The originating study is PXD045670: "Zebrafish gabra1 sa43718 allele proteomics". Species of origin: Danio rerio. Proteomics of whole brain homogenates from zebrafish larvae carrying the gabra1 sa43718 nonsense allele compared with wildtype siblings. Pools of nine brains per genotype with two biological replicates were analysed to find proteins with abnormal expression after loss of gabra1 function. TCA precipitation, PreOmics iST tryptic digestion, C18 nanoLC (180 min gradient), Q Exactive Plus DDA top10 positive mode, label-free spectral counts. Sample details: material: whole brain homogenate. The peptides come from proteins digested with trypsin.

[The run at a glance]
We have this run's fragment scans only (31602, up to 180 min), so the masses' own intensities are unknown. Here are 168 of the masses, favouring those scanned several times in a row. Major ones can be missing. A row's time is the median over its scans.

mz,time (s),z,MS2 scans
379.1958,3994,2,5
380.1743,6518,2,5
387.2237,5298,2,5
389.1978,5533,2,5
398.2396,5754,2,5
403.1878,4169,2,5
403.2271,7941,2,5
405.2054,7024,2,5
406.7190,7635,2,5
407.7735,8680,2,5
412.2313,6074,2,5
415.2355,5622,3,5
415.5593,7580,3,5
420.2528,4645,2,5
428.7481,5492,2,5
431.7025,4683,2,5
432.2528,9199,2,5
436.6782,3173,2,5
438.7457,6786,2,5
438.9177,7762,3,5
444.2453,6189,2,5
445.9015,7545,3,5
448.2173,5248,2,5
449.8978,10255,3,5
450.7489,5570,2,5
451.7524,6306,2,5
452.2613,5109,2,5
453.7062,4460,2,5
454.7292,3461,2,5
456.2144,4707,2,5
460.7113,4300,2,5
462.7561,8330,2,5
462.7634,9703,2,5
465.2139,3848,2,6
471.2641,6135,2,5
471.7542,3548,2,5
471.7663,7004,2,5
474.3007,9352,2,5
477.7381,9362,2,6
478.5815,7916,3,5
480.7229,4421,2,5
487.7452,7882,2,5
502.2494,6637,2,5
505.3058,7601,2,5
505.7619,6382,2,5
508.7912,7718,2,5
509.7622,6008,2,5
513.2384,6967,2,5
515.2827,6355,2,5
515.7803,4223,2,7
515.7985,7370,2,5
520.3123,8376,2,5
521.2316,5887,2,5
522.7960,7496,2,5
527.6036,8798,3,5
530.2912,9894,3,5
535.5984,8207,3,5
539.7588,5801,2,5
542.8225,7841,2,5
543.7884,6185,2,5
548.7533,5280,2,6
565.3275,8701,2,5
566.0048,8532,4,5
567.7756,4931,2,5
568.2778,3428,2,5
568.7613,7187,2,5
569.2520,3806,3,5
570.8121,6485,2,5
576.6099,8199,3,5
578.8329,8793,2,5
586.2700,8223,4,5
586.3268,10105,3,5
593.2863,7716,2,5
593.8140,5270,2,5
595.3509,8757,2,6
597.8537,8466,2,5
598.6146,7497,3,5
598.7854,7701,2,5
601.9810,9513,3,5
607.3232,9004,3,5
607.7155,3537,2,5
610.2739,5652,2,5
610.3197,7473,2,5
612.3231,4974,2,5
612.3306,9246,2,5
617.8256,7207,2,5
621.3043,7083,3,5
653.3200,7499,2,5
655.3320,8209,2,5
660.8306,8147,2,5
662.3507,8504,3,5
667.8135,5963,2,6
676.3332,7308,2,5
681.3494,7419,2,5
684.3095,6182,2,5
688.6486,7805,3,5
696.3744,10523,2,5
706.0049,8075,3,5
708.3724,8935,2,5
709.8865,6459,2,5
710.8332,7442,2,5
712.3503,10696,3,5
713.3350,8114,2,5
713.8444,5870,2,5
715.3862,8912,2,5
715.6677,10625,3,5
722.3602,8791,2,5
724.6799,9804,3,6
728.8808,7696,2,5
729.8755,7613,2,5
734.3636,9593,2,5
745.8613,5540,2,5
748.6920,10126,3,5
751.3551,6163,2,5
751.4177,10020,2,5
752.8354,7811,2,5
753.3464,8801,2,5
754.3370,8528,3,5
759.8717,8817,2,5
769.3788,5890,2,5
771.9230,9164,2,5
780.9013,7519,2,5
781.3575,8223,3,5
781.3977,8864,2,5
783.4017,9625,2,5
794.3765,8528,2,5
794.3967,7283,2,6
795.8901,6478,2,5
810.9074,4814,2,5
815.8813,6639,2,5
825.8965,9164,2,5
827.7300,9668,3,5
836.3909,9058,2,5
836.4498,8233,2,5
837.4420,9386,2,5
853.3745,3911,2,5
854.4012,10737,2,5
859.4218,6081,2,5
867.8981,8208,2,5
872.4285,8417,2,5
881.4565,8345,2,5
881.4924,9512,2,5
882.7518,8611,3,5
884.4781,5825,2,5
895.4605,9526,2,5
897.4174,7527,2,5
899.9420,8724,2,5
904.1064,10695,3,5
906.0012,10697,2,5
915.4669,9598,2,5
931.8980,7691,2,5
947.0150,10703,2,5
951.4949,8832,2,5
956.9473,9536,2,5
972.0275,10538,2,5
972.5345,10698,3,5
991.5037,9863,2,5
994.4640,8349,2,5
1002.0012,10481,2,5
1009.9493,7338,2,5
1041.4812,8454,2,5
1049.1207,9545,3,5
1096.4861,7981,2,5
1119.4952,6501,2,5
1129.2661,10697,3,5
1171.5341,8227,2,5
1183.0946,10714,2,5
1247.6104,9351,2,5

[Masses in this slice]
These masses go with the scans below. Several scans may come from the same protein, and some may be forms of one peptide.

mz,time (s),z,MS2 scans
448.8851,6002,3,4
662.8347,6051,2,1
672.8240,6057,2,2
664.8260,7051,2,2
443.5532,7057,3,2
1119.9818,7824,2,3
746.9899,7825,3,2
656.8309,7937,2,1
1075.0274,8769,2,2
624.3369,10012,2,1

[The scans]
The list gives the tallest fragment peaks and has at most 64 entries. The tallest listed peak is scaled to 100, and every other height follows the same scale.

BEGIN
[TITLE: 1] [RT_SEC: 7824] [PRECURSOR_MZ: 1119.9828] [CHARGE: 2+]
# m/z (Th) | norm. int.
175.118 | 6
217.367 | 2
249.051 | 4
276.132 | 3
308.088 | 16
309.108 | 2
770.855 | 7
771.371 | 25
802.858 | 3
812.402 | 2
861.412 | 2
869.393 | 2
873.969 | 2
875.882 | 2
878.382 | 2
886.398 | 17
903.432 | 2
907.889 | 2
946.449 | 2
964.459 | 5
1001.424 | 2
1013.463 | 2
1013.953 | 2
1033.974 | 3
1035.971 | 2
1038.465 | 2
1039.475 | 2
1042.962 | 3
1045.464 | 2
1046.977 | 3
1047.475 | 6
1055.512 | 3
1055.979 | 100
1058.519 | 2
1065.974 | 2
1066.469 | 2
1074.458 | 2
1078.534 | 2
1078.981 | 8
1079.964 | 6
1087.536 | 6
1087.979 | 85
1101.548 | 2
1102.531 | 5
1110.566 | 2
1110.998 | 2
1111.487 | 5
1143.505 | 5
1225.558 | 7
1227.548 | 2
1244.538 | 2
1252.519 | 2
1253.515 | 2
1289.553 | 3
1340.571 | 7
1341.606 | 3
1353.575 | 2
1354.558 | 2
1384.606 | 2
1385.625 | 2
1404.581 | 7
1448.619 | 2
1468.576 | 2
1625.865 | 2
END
Likeliest peptide: FQM(+15.99)PDRGM(+15.99)TAADDFYQGTR (99%)
Protein: Dihydropyrimidinase-related protein 2b isoform X1 (dpysl2b, A0AC58GKC7)
Peak assignments: y1 at 175.118, b2 at 276.132, y14-CH4SO²⁺ at 770.855, y6 at 771.371, y14²⁺ at 802.858, y7-NH3 at 869.393, y7 at 886.398, y8 at 1001.424, precursor-CH4SO²⁺ at 1087.979, precursor-NH3²⁺ at 1111.487, y10 at 1143.505, y11-NH3 at 1227.548, y11 at 1244.538, b12-CH4SO at 1289.553, b12 at 1353.575, y13-CH4SO at 1384.606, b13-CH4SO at 1404.581, y13 at 1448.619, b13 at 1468.576

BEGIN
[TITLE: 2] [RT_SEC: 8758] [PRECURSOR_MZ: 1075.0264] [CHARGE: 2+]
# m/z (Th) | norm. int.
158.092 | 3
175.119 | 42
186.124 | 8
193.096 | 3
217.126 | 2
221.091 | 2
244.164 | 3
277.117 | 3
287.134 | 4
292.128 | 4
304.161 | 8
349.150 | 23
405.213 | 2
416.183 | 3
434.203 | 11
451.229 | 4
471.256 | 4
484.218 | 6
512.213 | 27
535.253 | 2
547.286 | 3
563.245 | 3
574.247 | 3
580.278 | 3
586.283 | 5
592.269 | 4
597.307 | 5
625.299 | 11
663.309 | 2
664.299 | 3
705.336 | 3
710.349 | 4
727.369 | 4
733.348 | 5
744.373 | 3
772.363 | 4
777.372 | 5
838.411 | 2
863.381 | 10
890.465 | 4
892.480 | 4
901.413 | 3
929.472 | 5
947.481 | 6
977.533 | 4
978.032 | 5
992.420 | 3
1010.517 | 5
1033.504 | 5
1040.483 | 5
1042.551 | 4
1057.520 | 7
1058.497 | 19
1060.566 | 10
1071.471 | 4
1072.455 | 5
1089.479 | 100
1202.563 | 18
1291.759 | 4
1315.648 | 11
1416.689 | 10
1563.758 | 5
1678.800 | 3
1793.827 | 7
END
Likeliest peptide: AVGKDDFTLIPEGTNGTEER (99%)
Protein: Dihydropyrimidinase-related protein 2b isoform X1 (dpysl2b, A0AC58GKC7)
Peak assignments: y1-NH3 at 158.092, y1 at 175.119, internal GK at 186.124, y2-NH3 at 287.134, y2 at 304.161, b5 at 471.256, y5-NH3 at 574.247, b6 at 586.283, b7 at 733.348, y8 at 863.381, b9-H2O at 929.472, b9 at 947.481, y9 at 992.420, b10-H2O at 1042.551, b10 at 1060.566, y10-H2O at 1071.471, y10-NH3 at 1072.455, y10 at 1089.479, y11 at 1202.563, y12 at 1315.648, y13 at 1416.689, y14 at 1563.758, y15 at 1678.800, y16 at 1793.827

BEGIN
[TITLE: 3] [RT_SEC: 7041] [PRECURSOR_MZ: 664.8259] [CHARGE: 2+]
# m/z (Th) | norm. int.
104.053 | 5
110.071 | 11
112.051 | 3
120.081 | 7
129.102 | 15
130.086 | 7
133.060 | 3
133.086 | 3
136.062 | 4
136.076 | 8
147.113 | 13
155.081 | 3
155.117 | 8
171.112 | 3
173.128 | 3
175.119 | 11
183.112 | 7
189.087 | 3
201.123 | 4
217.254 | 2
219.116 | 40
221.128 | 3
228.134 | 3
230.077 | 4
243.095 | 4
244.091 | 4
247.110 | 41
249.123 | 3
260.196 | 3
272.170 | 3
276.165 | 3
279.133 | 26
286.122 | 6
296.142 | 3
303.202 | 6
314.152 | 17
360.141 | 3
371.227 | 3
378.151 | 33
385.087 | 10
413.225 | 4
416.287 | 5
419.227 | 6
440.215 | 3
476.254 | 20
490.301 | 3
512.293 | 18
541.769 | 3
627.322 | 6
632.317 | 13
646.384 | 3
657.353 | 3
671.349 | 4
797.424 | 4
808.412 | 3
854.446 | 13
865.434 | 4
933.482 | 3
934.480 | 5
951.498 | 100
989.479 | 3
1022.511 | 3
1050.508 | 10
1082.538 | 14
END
Likeliest peptide: M(+15.99)VMPGGIDVHTR (99%)
Protein: Dihydropyrimidinase-related protein 2b isoform X1 (dpysl2b, A0AC58GKC7)
Peak assignments: imm(M) at 104.053, imm(H) at 110.071, internal PG at 155.081, internal GI at 171.112, y1 at 175.119, b2-CH4SO at 183.112, a2 at 219.116, internal GGI at 228.134, b2 at 247.110, y2 at 276.165, internal MPG at 286.122, b3-CH4SO at 314.152, b3-H2O at 360.141, b3 at 378.151, y3 at 413.225, internal PGGID at 440.215, y9²⁺ at 476.254, y4 at 512.293, y10²⁺ at 541.769, y5 at 627.322, y7 at 797.424, y8 at 854.446, y9-H2O at 933.482, y9-NH3 at 934.480, y9 at 951.498, b10-CH4SO at 989.479, y10 at 1082.538

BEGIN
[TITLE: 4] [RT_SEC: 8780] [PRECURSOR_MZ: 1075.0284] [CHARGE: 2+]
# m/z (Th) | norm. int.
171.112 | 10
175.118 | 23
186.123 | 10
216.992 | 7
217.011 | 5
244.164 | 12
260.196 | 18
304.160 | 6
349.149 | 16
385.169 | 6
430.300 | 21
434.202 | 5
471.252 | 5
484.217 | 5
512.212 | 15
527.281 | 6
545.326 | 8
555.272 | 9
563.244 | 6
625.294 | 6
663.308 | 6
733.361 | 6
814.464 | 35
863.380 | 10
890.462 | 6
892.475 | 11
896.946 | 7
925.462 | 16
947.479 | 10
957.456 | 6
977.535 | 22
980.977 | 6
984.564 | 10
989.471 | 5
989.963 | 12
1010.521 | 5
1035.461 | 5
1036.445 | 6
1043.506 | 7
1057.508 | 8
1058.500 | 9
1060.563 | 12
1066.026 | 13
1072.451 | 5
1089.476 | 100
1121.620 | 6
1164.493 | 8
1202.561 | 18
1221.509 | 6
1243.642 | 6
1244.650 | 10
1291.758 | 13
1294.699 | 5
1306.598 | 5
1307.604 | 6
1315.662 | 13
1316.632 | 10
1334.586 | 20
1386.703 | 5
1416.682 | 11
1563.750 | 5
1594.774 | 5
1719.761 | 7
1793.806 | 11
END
Same precursor as scan 2 and at about the same time. The peaks in common include scan 2's y1, y2, y8, y10, y11, y13, y14 and y16.
Likeliest peptide: AVGKDDFTLIPEGTNGTEER (99%)
Protein: Dihydropyrimidinase-related protein 2b isoform X1 (dpysl2b, A0AC58GKC7)
Peak assignments: b2 at 171.112, y1 at 175.118, y2 at 304.160, internal PEGT at 385.169, b5 at 471.252, y8 at 863.380, b9 at 947.479, y18²⁺ at 989.963, b10 at 1060.563, precursor-H2O²⁺ at 1066.026, y10-NH3 at 1072.451, y10 at 1089.476, y11 at 1202.561, y13 at 1416.682, y14 at 1563.750, y16 at 1793.806

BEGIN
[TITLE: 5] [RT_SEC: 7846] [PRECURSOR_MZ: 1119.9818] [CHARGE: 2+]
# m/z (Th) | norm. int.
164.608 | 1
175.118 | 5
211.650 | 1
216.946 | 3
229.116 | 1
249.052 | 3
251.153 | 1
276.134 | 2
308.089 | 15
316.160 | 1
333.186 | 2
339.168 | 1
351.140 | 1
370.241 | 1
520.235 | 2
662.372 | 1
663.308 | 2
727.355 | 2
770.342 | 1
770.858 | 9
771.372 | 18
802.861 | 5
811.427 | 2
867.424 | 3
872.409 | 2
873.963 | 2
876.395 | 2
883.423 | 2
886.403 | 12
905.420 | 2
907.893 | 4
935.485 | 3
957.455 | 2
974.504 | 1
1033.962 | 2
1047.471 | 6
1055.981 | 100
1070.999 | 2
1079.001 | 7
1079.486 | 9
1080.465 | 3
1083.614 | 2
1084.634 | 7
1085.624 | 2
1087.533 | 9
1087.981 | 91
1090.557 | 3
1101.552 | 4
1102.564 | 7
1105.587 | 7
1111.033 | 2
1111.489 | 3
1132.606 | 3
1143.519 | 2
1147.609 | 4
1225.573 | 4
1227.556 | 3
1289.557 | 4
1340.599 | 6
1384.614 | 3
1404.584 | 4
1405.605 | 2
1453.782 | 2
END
Same precursor as scan 1 and at about the same time. Recurring here: scan 1's b2, y1, y6, y7, y10 and y14²⁺.
Likeliest peptide: FQM(+15.99)PDRGM(+15.99)TAADDFYQGTR (90%)
Protein: Dihydropyrimidinase-related protein 2b isoform X1 (dpysl2b, A0AC58GKC7)
Peak assignments: y1 at 175.118, b2 at 276.134, y3-NH3 at 316.160, y3 at 333.186, b6-CH4SO at 727.355, y14-CH4SO²⁺ at 770.858, y6 at 771.372, y14²⁺ at 802.861, y7 at 886.403, precursor-CH4SO²⁺ at 1087.981, precursor-NH3²⁺ at 1111.489, y10 at 1143.519, b12-CH4SO at 1289.557, y13-CH4SO at 1384.614, b13-CH4SO at 1404.584

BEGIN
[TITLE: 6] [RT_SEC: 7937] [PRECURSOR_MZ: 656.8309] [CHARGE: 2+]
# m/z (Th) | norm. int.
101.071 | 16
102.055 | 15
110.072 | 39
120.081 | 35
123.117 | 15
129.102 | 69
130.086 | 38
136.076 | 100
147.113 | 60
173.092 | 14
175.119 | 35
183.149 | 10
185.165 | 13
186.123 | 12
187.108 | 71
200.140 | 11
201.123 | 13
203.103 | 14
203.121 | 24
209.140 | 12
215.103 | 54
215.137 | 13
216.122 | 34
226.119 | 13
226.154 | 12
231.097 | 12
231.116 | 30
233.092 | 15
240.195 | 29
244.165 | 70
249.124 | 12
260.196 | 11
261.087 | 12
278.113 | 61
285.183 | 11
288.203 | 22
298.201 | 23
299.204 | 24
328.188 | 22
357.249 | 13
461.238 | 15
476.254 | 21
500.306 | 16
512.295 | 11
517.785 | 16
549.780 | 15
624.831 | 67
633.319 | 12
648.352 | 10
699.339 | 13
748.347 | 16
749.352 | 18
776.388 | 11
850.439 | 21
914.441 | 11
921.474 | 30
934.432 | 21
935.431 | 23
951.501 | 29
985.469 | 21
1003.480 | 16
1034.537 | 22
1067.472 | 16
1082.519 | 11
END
Relative to scan 3, this peptide measures about 15.99 Da lighter. The peaks in common include that scan's y1, y4, y9 and y9²⁺. Shifted by that mass: scan 3's b2 to 231.116.
Likeliest peptide: MVMPGGIDVHTR (90%)
Protein: Dihydropyrimidinase-related protein 2b isoform X1 (dpysl2b, A0AC58GKC7)
Peak assignments: imm(H) at 110.072, y1 at 175.119, a2 at 203.121, b2 at 231.116, y9²⁺ at 476.254, y4 at 512.295, y9 at 951.501
Further peaks fit a co-eluting peptide: YNVWDTAGQEK (2+, m/z 655.80): y1 at 147.113, b2 at 278.113, y4 at 461.238, y6 at 633.319, y7 at 748.347, y8 at 934.432

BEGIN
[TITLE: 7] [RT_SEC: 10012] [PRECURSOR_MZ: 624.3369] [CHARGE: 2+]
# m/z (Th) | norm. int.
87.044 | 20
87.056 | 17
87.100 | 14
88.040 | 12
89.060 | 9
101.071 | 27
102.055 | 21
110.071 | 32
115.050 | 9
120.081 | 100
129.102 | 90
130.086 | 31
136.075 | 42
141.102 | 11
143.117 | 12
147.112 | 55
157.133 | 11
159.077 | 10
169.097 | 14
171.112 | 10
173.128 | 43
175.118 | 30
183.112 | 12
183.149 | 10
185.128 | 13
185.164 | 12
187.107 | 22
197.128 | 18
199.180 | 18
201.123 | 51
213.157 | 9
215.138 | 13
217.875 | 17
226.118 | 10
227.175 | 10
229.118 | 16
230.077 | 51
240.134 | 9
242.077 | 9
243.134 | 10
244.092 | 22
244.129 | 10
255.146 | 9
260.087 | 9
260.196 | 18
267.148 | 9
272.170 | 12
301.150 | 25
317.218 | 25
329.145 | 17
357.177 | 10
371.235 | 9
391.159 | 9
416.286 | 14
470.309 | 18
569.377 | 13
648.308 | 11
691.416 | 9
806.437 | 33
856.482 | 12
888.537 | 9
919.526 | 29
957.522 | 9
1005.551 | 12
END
Likeliest peptide: GGDVIDQFVGIK (99%)
Protein: Thioredoxin, mitochondrial (txn2, Q6P131)
Peak assignments: a2 at 87.056, imm(D) at 88.040, imm(Q) at 101.071, b2 at 115.050, imm(F) at 120.081, y1-H2O at 129.102, y1-NH3 at 130.086, y1 at 147.112, b3 at 230.077, y2 at 260.196, a4 at 301.150, y3 at 317.218, b4 at 329.145, internal IDQ at 357.177, internal DQF at 391.159, y4 at 416.286, y6 at 691.416, y7 at 806.437, y8 at 919.526

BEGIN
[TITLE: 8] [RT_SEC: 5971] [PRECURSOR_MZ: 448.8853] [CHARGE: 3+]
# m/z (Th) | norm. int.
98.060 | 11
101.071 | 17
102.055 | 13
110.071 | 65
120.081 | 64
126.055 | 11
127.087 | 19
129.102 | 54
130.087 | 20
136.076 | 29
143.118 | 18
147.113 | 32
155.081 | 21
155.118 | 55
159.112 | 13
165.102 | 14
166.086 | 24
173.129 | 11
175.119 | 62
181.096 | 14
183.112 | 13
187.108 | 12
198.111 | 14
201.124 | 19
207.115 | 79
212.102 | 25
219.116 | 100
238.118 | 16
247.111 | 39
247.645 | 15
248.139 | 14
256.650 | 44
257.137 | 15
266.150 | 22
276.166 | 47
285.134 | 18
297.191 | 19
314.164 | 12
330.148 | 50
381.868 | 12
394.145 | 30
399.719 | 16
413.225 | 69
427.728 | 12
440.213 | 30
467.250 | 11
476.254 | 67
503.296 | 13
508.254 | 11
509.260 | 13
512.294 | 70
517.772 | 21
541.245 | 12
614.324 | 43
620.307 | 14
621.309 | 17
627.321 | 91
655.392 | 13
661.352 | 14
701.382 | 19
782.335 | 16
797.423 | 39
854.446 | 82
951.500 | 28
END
Against scan 3, the neutral mass is about 16.00 Da heavier. The peaks in common include that scan's y2, y3, y4, y5, y7, y8, y9 and y9²⁺. Moved by the same mass: scan 3's b3 to 394.145.
Likeliest peptide: M(+15.99)VM(+15.99)PGGIDVHTR (99%)
Protein: Dihydropyrimidinase-related protein 2b isoform X1 (dpysl2b, A0AC58GKC7)
Peak assignments: imm(H) at 110.071, internal PG-CO at 127.087, internal PG at 155.081, y1 at 175.119, b2-CH4SO at 183.112, y3-H2O²⁺ at 198.111, y3²⁺ at 207.115, internal PGG at 212.102, a2 at 219.116, b2 at 247.111, y4-H2O²⁺ at 247.645, y4-NH3²⁺ at 248.139, y4²⁺ at 256.650, y2 at 276.166, y5²⁺ at 314.164, b3-CH4SO at 330.148, b3 at 394.145, y3 at 413.225, y8²⁺ at 427.728, internal PGGID at 440.213, y9-H2O²⁺ at 467.250, y9²⁺ at 476.254, y4 at 512.294, b6-CH4SO at 541.245, y5 at 627.321, y7 at 797.423, y8 at 854.446, y9 at 951.500

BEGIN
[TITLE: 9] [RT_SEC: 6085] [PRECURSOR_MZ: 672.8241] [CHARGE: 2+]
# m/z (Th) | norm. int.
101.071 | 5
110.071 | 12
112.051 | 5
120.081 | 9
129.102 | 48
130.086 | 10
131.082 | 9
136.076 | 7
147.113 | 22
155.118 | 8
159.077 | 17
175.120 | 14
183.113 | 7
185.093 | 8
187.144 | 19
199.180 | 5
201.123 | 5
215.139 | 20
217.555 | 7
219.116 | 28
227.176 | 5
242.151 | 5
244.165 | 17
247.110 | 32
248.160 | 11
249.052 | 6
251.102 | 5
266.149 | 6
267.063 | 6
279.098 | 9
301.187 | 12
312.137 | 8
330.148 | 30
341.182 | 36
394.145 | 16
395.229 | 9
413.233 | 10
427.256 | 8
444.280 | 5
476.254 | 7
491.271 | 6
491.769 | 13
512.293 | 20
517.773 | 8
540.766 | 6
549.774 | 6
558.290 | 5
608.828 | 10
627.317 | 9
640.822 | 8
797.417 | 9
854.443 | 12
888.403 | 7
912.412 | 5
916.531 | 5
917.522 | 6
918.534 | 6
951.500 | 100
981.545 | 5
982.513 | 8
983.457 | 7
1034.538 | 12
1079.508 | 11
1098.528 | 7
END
Same neutral mass as scan 8, in a different charge state, but 2 min later. Shared peaks include scan 8's y1, y3, y4, y5, y7, y8, y9 and y9²⁺.
Likeliest peptide: M(+15.99)VM(+15.99)PGGIDVHTR (99%)
Protein: Dihydropyrimidinase-related protein 2b isoform X1 (dpysl2b, A0AC58GKC7)
Peak assignments: imm(H) at 110.071, y1 at 175.120, b2-CH4SO at 183.113, a2 at 219.116, b2 at 247.110, b3-CH4SO at 330.148, b3 at 394.145, y3 at 413.233, y9²⁺ at 476.254, y4 at 512.293, y10-CH4SO²⁺ at 517.773, y10-H2O²⁺ at 540.766, y10²⁺ at 549.774, y5 at 627.317, precursor-CH4SO²⁺ at 640.822, y7 at 797.417, y8 at 854.443, y9 at 951.500, y10-CH4SO at 1034.538, y10 at 1098.528

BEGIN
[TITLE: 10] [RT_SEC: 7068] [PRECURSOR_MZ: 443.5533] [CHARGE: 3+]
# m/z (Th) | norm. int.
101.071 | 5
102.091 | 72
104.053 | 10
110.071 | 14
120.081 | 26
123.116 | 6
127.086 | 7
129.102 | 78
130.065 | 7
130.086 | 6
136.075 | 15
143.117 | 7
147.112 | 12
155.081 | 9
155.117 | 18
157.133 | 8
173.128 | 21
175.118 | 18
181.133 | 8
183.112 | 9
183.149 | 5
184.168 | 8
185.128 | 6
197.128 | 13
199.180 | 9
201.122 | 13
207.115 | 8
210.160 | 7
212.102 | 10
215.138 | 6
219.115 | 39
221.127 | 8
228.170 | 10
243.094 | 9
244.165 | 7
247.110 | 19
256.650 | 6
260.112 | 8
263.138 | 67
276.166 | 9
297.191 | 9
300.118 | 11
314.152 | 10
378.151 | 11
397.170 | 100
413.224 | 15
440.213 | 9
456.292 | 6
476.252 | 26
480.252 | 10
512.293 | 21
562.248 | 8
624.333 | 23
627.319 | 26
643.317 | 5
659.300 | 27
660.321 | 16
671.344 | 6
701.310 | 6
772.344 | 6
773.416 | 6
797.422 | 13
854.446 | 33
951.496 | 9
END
Same neutral mass as scan 3, at another charge and at about the same time. Shared peaks include that scan's y2, y3, y4, y5, y7, y8, y9 and y9²⁺.
Likeliest peptide: M(+15.99)VMPGGIDVHTR (95%)
Protein: Dihydropyrimidinase-related protein 2b isoform X1 (dpysl2b, A0AC58GKC7)
Peak assignments: imm(M) at 104.053, imm(H) at 110.071, y1 at 175.118, b2-CH4SO at 183.112, y3²⁺ at 207.115, internal PGG at 212.102, a2 at 219.115, b2 at 247.110, y4²⁺ at 256.650, y2 at 276.166, b3-CH4SO at 314.152, b3 at 378.151, y3 at 413.224, internal PGGID at 440.213, y9²⁺ at 476.252, y4 at 512.293, y5 at 627.319, y7 at 797.422, y8 at 854.446, y9 at 951.496

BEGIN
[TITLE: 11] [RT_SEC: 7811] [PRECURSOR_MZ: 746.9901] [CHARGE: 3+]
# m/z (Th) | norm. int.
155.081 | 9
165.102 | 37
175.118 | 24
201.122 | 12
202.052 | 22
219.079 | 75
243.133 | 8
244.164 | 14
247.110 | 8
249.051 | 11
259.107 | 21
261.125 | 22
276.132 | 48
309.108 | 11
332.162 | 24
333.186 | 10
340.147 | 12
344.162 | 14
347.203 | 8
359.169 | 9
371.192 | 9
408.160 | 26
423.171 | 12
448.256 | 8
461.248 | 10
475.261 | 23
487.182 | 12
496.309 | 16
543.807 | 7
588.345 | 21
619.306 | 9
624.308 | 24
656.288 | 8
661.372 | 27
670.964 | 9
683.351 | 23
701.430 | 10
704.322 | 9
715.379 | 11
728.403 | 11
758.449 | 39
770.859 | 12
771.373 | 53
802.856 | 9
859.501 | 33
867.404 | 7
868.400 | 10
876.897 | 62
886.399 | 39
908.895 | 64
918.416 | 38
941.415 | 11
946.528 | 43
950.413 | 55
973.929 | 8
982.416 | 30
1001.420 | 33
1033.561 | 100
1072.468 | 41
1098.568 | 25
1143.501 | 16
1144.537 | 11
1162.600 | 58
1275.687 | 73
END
Same neutral mass as scan 5, in a different charge state. The peaks in common include that scan's b2, y1, y3, y6, y7, y10 and y14²⁺.
Likeliest peptide: FQM(+15.99)PDRGM(+15.99)TAADDFYQGTR (99%)
Protein: Dihydropyrimidinase-related protein 2b isoform X1 (dpysl2b, A0AC58GKC7)
Peak assignments: y1 at 175.118, b2-NH3 at 259.107, b2 at 276.132, y3 at 333.186, b3-CH4SO at 359.169, b3 at 423.171, y4 at 461.248, y5 at 624.308, y14-CH4SO²⁺ at 770.859, y6 at 771.373, y14²⁺ at 802.856, y7-H2O at 868.400, y16-CH4SO²⁺ at 876.897, y7 at 886.399, y16²⁺ at 908.895, y8 at 1001.420, y9 at 1072.468, y10 at 1143.501
Further peaks fit a co-eluting peptide: AM(+15.99)LESSTGLIQTAR (2+, m/z 747.39): b2 at 219.079, b3 at 332.162, y3 at 347.203, y4 at 475.261, y5 at 588.345, y6 at 701.430, y7 at 758.449, y8 at 859.501, y9 at 946.528, y10 at 1033.561, y11 at 1162.600, y12 at 1275.687

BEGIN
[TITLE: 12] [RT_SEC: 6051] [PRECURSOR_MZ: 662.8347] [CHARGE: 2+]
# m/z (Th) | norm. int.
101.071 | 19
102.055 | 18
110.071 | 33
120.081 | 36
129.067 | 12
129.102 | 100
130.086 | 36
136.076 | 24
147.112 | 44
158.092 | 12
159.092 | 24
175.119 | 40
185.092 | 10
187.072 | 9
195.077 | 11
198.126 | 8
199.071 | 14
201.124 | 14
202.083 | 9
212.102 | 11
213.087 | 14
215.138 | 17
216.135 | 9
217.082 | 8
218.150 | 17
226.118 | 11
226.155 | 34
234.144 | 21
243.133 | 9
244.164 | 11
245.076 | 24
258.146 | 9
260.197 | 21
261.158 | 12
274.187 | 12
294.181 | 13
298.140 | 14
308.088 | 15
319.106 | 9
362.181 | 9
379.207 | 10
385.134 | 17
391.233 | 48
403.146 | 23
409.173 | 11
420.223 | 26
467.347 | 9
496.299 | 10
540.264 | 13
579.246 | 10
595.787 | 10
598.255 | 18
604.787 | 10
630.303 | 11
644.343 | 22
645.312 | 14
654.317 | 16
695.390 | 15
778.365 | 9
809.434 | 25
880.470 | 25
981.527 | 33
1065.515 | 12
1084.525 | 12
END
Likeliest peptide: EDVTANAQHALR (99%)
Protein: Zinc finger RNA-binding protein (zfr2, A0A8M2B8G8)
Peak assignments: imm(Q) at 101.071, a1 at 102.055, imm(H) at 110.071, y1-NH3 at 158.092, y1 at 175.119, a2 at 217.082, b2 at 245.076, y4 at 496.299, precursor-NH3²⁺ at 654.317, y6 at 695.390, y7 at 809.434, y8 at 880.470, y9 at 981.527

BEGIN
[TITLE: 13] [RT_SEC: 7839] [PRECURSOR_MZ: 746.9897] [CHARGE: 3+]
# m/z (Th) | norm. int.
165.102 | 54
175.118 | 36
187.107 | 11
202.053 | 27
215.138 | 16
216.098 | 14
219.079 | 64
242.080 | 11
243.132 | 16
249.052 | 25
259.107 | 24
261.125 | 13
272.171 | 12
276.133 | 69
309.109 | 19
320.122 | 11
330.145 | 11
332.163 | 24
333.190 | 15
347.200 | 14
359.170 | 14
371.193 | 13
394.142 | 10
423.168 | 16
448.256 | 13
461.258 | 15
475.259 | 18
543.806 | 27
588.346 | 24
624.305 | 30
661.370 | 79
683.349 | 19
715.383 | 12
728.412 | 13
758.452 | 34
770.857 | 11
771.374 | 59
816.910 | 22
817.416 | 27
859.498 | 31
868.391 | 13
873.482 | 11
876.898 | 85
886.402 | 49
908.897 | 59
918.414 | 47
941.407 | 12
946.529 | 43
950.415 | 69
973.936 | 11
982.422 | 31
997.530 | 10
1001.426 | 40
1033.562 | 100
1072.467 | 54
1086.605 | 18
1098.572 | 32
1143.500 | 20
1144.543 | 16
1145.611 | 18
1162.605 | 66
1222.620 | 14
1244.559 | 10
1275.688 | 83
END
Same precursor as scan 11 and at about the same time. The peaks in common include scan 11's y3, y5, y6, y7, y8, y9, y10 and y16²⁺.
Likeliest peptide: FQM(+15.99)PDRGM(+15.99)TAADDFYQGTR (99%)
Protein: Dihydropyrimidinase-related protein 2b isoform X1 (dpysl2b, A0AC58GKC7)
Peak assignments: y1 at 175.118, b2-NH3 at 259.107, b2 at 276.133, y3 at 333.190, b3-CH4SO at 359.170, b3 at 423.168, y5 at 624.305, y6 at 771.374, y7-H2O at 868.391, y16-CH4SO²⁺ at 876.898, y7 at 886.402, y16²⁺ at 908.897, y17-CH4SO²⁺ at 950.415, y17²⁺ at 982.422, y8 at 1001.426, y9 at 1072.467, y10 at 1143.500, y11 at 1244.559
Further peaks fit a co-eluting peptide: AM(+15.99)LESSTGLIQTAR (2+, m/z 747.39): b2 at 219.079, b3 at 332.163, y3 at 347.200, y4 at 475.259, y5 at 588.346, y7 at 758.452, y8 at 859.498, y9 at 946.529, y10 at 1033.562, y11 at 1162.605, y12 at 1275.688

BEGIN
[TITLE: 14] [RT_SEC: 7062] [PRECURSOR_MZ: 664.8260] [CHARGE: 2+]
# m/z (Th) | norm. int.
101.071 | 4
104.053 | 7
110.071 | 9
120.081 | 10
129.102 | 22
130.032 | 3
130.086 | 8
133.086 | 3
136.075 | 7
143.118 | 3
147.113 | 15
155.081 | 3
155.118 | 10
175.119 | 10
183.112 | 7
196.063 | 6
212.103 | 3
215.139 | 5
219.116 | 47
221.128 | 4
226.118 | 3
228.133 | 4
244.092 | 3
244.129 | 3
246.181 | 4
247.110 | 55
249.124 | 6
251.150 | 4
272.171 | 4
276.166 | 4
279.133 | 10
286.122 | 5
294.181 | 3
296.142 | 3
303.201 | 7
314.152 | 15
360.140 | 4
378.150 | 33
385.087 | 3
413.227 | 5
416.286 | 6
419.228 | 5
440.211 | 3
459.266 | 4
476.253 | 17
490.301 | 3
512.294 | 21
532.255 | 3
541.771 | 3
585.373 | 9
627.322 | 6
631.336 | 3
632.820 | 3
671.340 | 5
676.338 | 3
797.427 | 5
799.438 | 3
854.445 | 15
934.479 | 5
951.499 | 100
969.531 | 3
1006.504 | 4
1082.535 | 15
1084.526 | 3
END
Same precursor as scan 3 and at about the same time. Recurring here: scan 3's y4, y5, y7, y8, y9, y9²⁺, y10 and y10²⁺.
Likeliest peptide: M(+15.99)VMPGGIDVHTR (99%)
Protein: Dihydropyrimidinase-related protein 2b isoform X1 (dpysl2b, A0AC58GKC7)
Peak assignments: imm(M) at 104.053, imm(H) at 110.071, internal PG at 155.081, y1 at 175.119, b2-CH4SO at 183.112, internal PGG at 212.103, a2 at 219.116, internal GGI at 228.133, b2 at 247.110, y2 at 276.166, internal MPG at 286.122, b3-CH4SO at 314.152, b3-H2O at 360.140, b3 at 378.150, y3 at 413.227, internal PGGID at 440.211, y9²⁺ at 476.253, y4 at 512.294, y10²⁺ at 541.771, y5 at 627.322, y7 at 797.427, y8 at 854.445, y9-NH3 at 934.479, y9 at 951.499, y10 at 1082.535

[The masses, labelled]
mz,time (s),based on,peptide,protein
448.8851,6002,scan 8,M(+15.99)VM(+15.99)PGGIDVHTR,dpysl2b
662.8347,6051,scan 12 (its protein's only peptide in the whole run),EDVTANAQHALR,zfr2 (rests on one peptide)
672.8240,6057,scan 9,M(+15.99)VM(+15.99)PGGIDVHTR,dpysl2b
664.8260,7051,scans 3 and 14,M(+15.99)VMPGGIDVHTR,dpysl2b
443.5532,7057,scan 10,M(+15.99)VMPGGIDVHTR,dpysl2b
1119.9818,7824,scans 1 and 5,FQM(+15.99)PDRGM(+15.99)TAADDFYQGTR,dpysl2b
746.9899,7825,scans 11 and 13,FQM(+15.99)PDRGM(+15.99)TAADDFYQGTR,dpysl2b
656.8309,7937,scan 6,MVMPGGIDVHTR,dpysl2b
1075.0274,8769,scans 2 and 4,AVGKDDFTLIPEGTNGTEER,dpysl2b
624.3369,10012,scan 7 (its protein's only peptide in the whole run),GGDVIDQFVGIK,txn2 (rests on one peptide)

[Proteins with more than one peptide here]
- Scans 1, 2, 3, 4, 5, 6, 8, 9, 10, 11, 13 and 14: 3 peptides of Dihydropyrimidinase-related protein 2b isoform X1 (dpysl2b, A0AC58GKC7). These scans cover residues 135-165 and 413-432 of its 643 residues.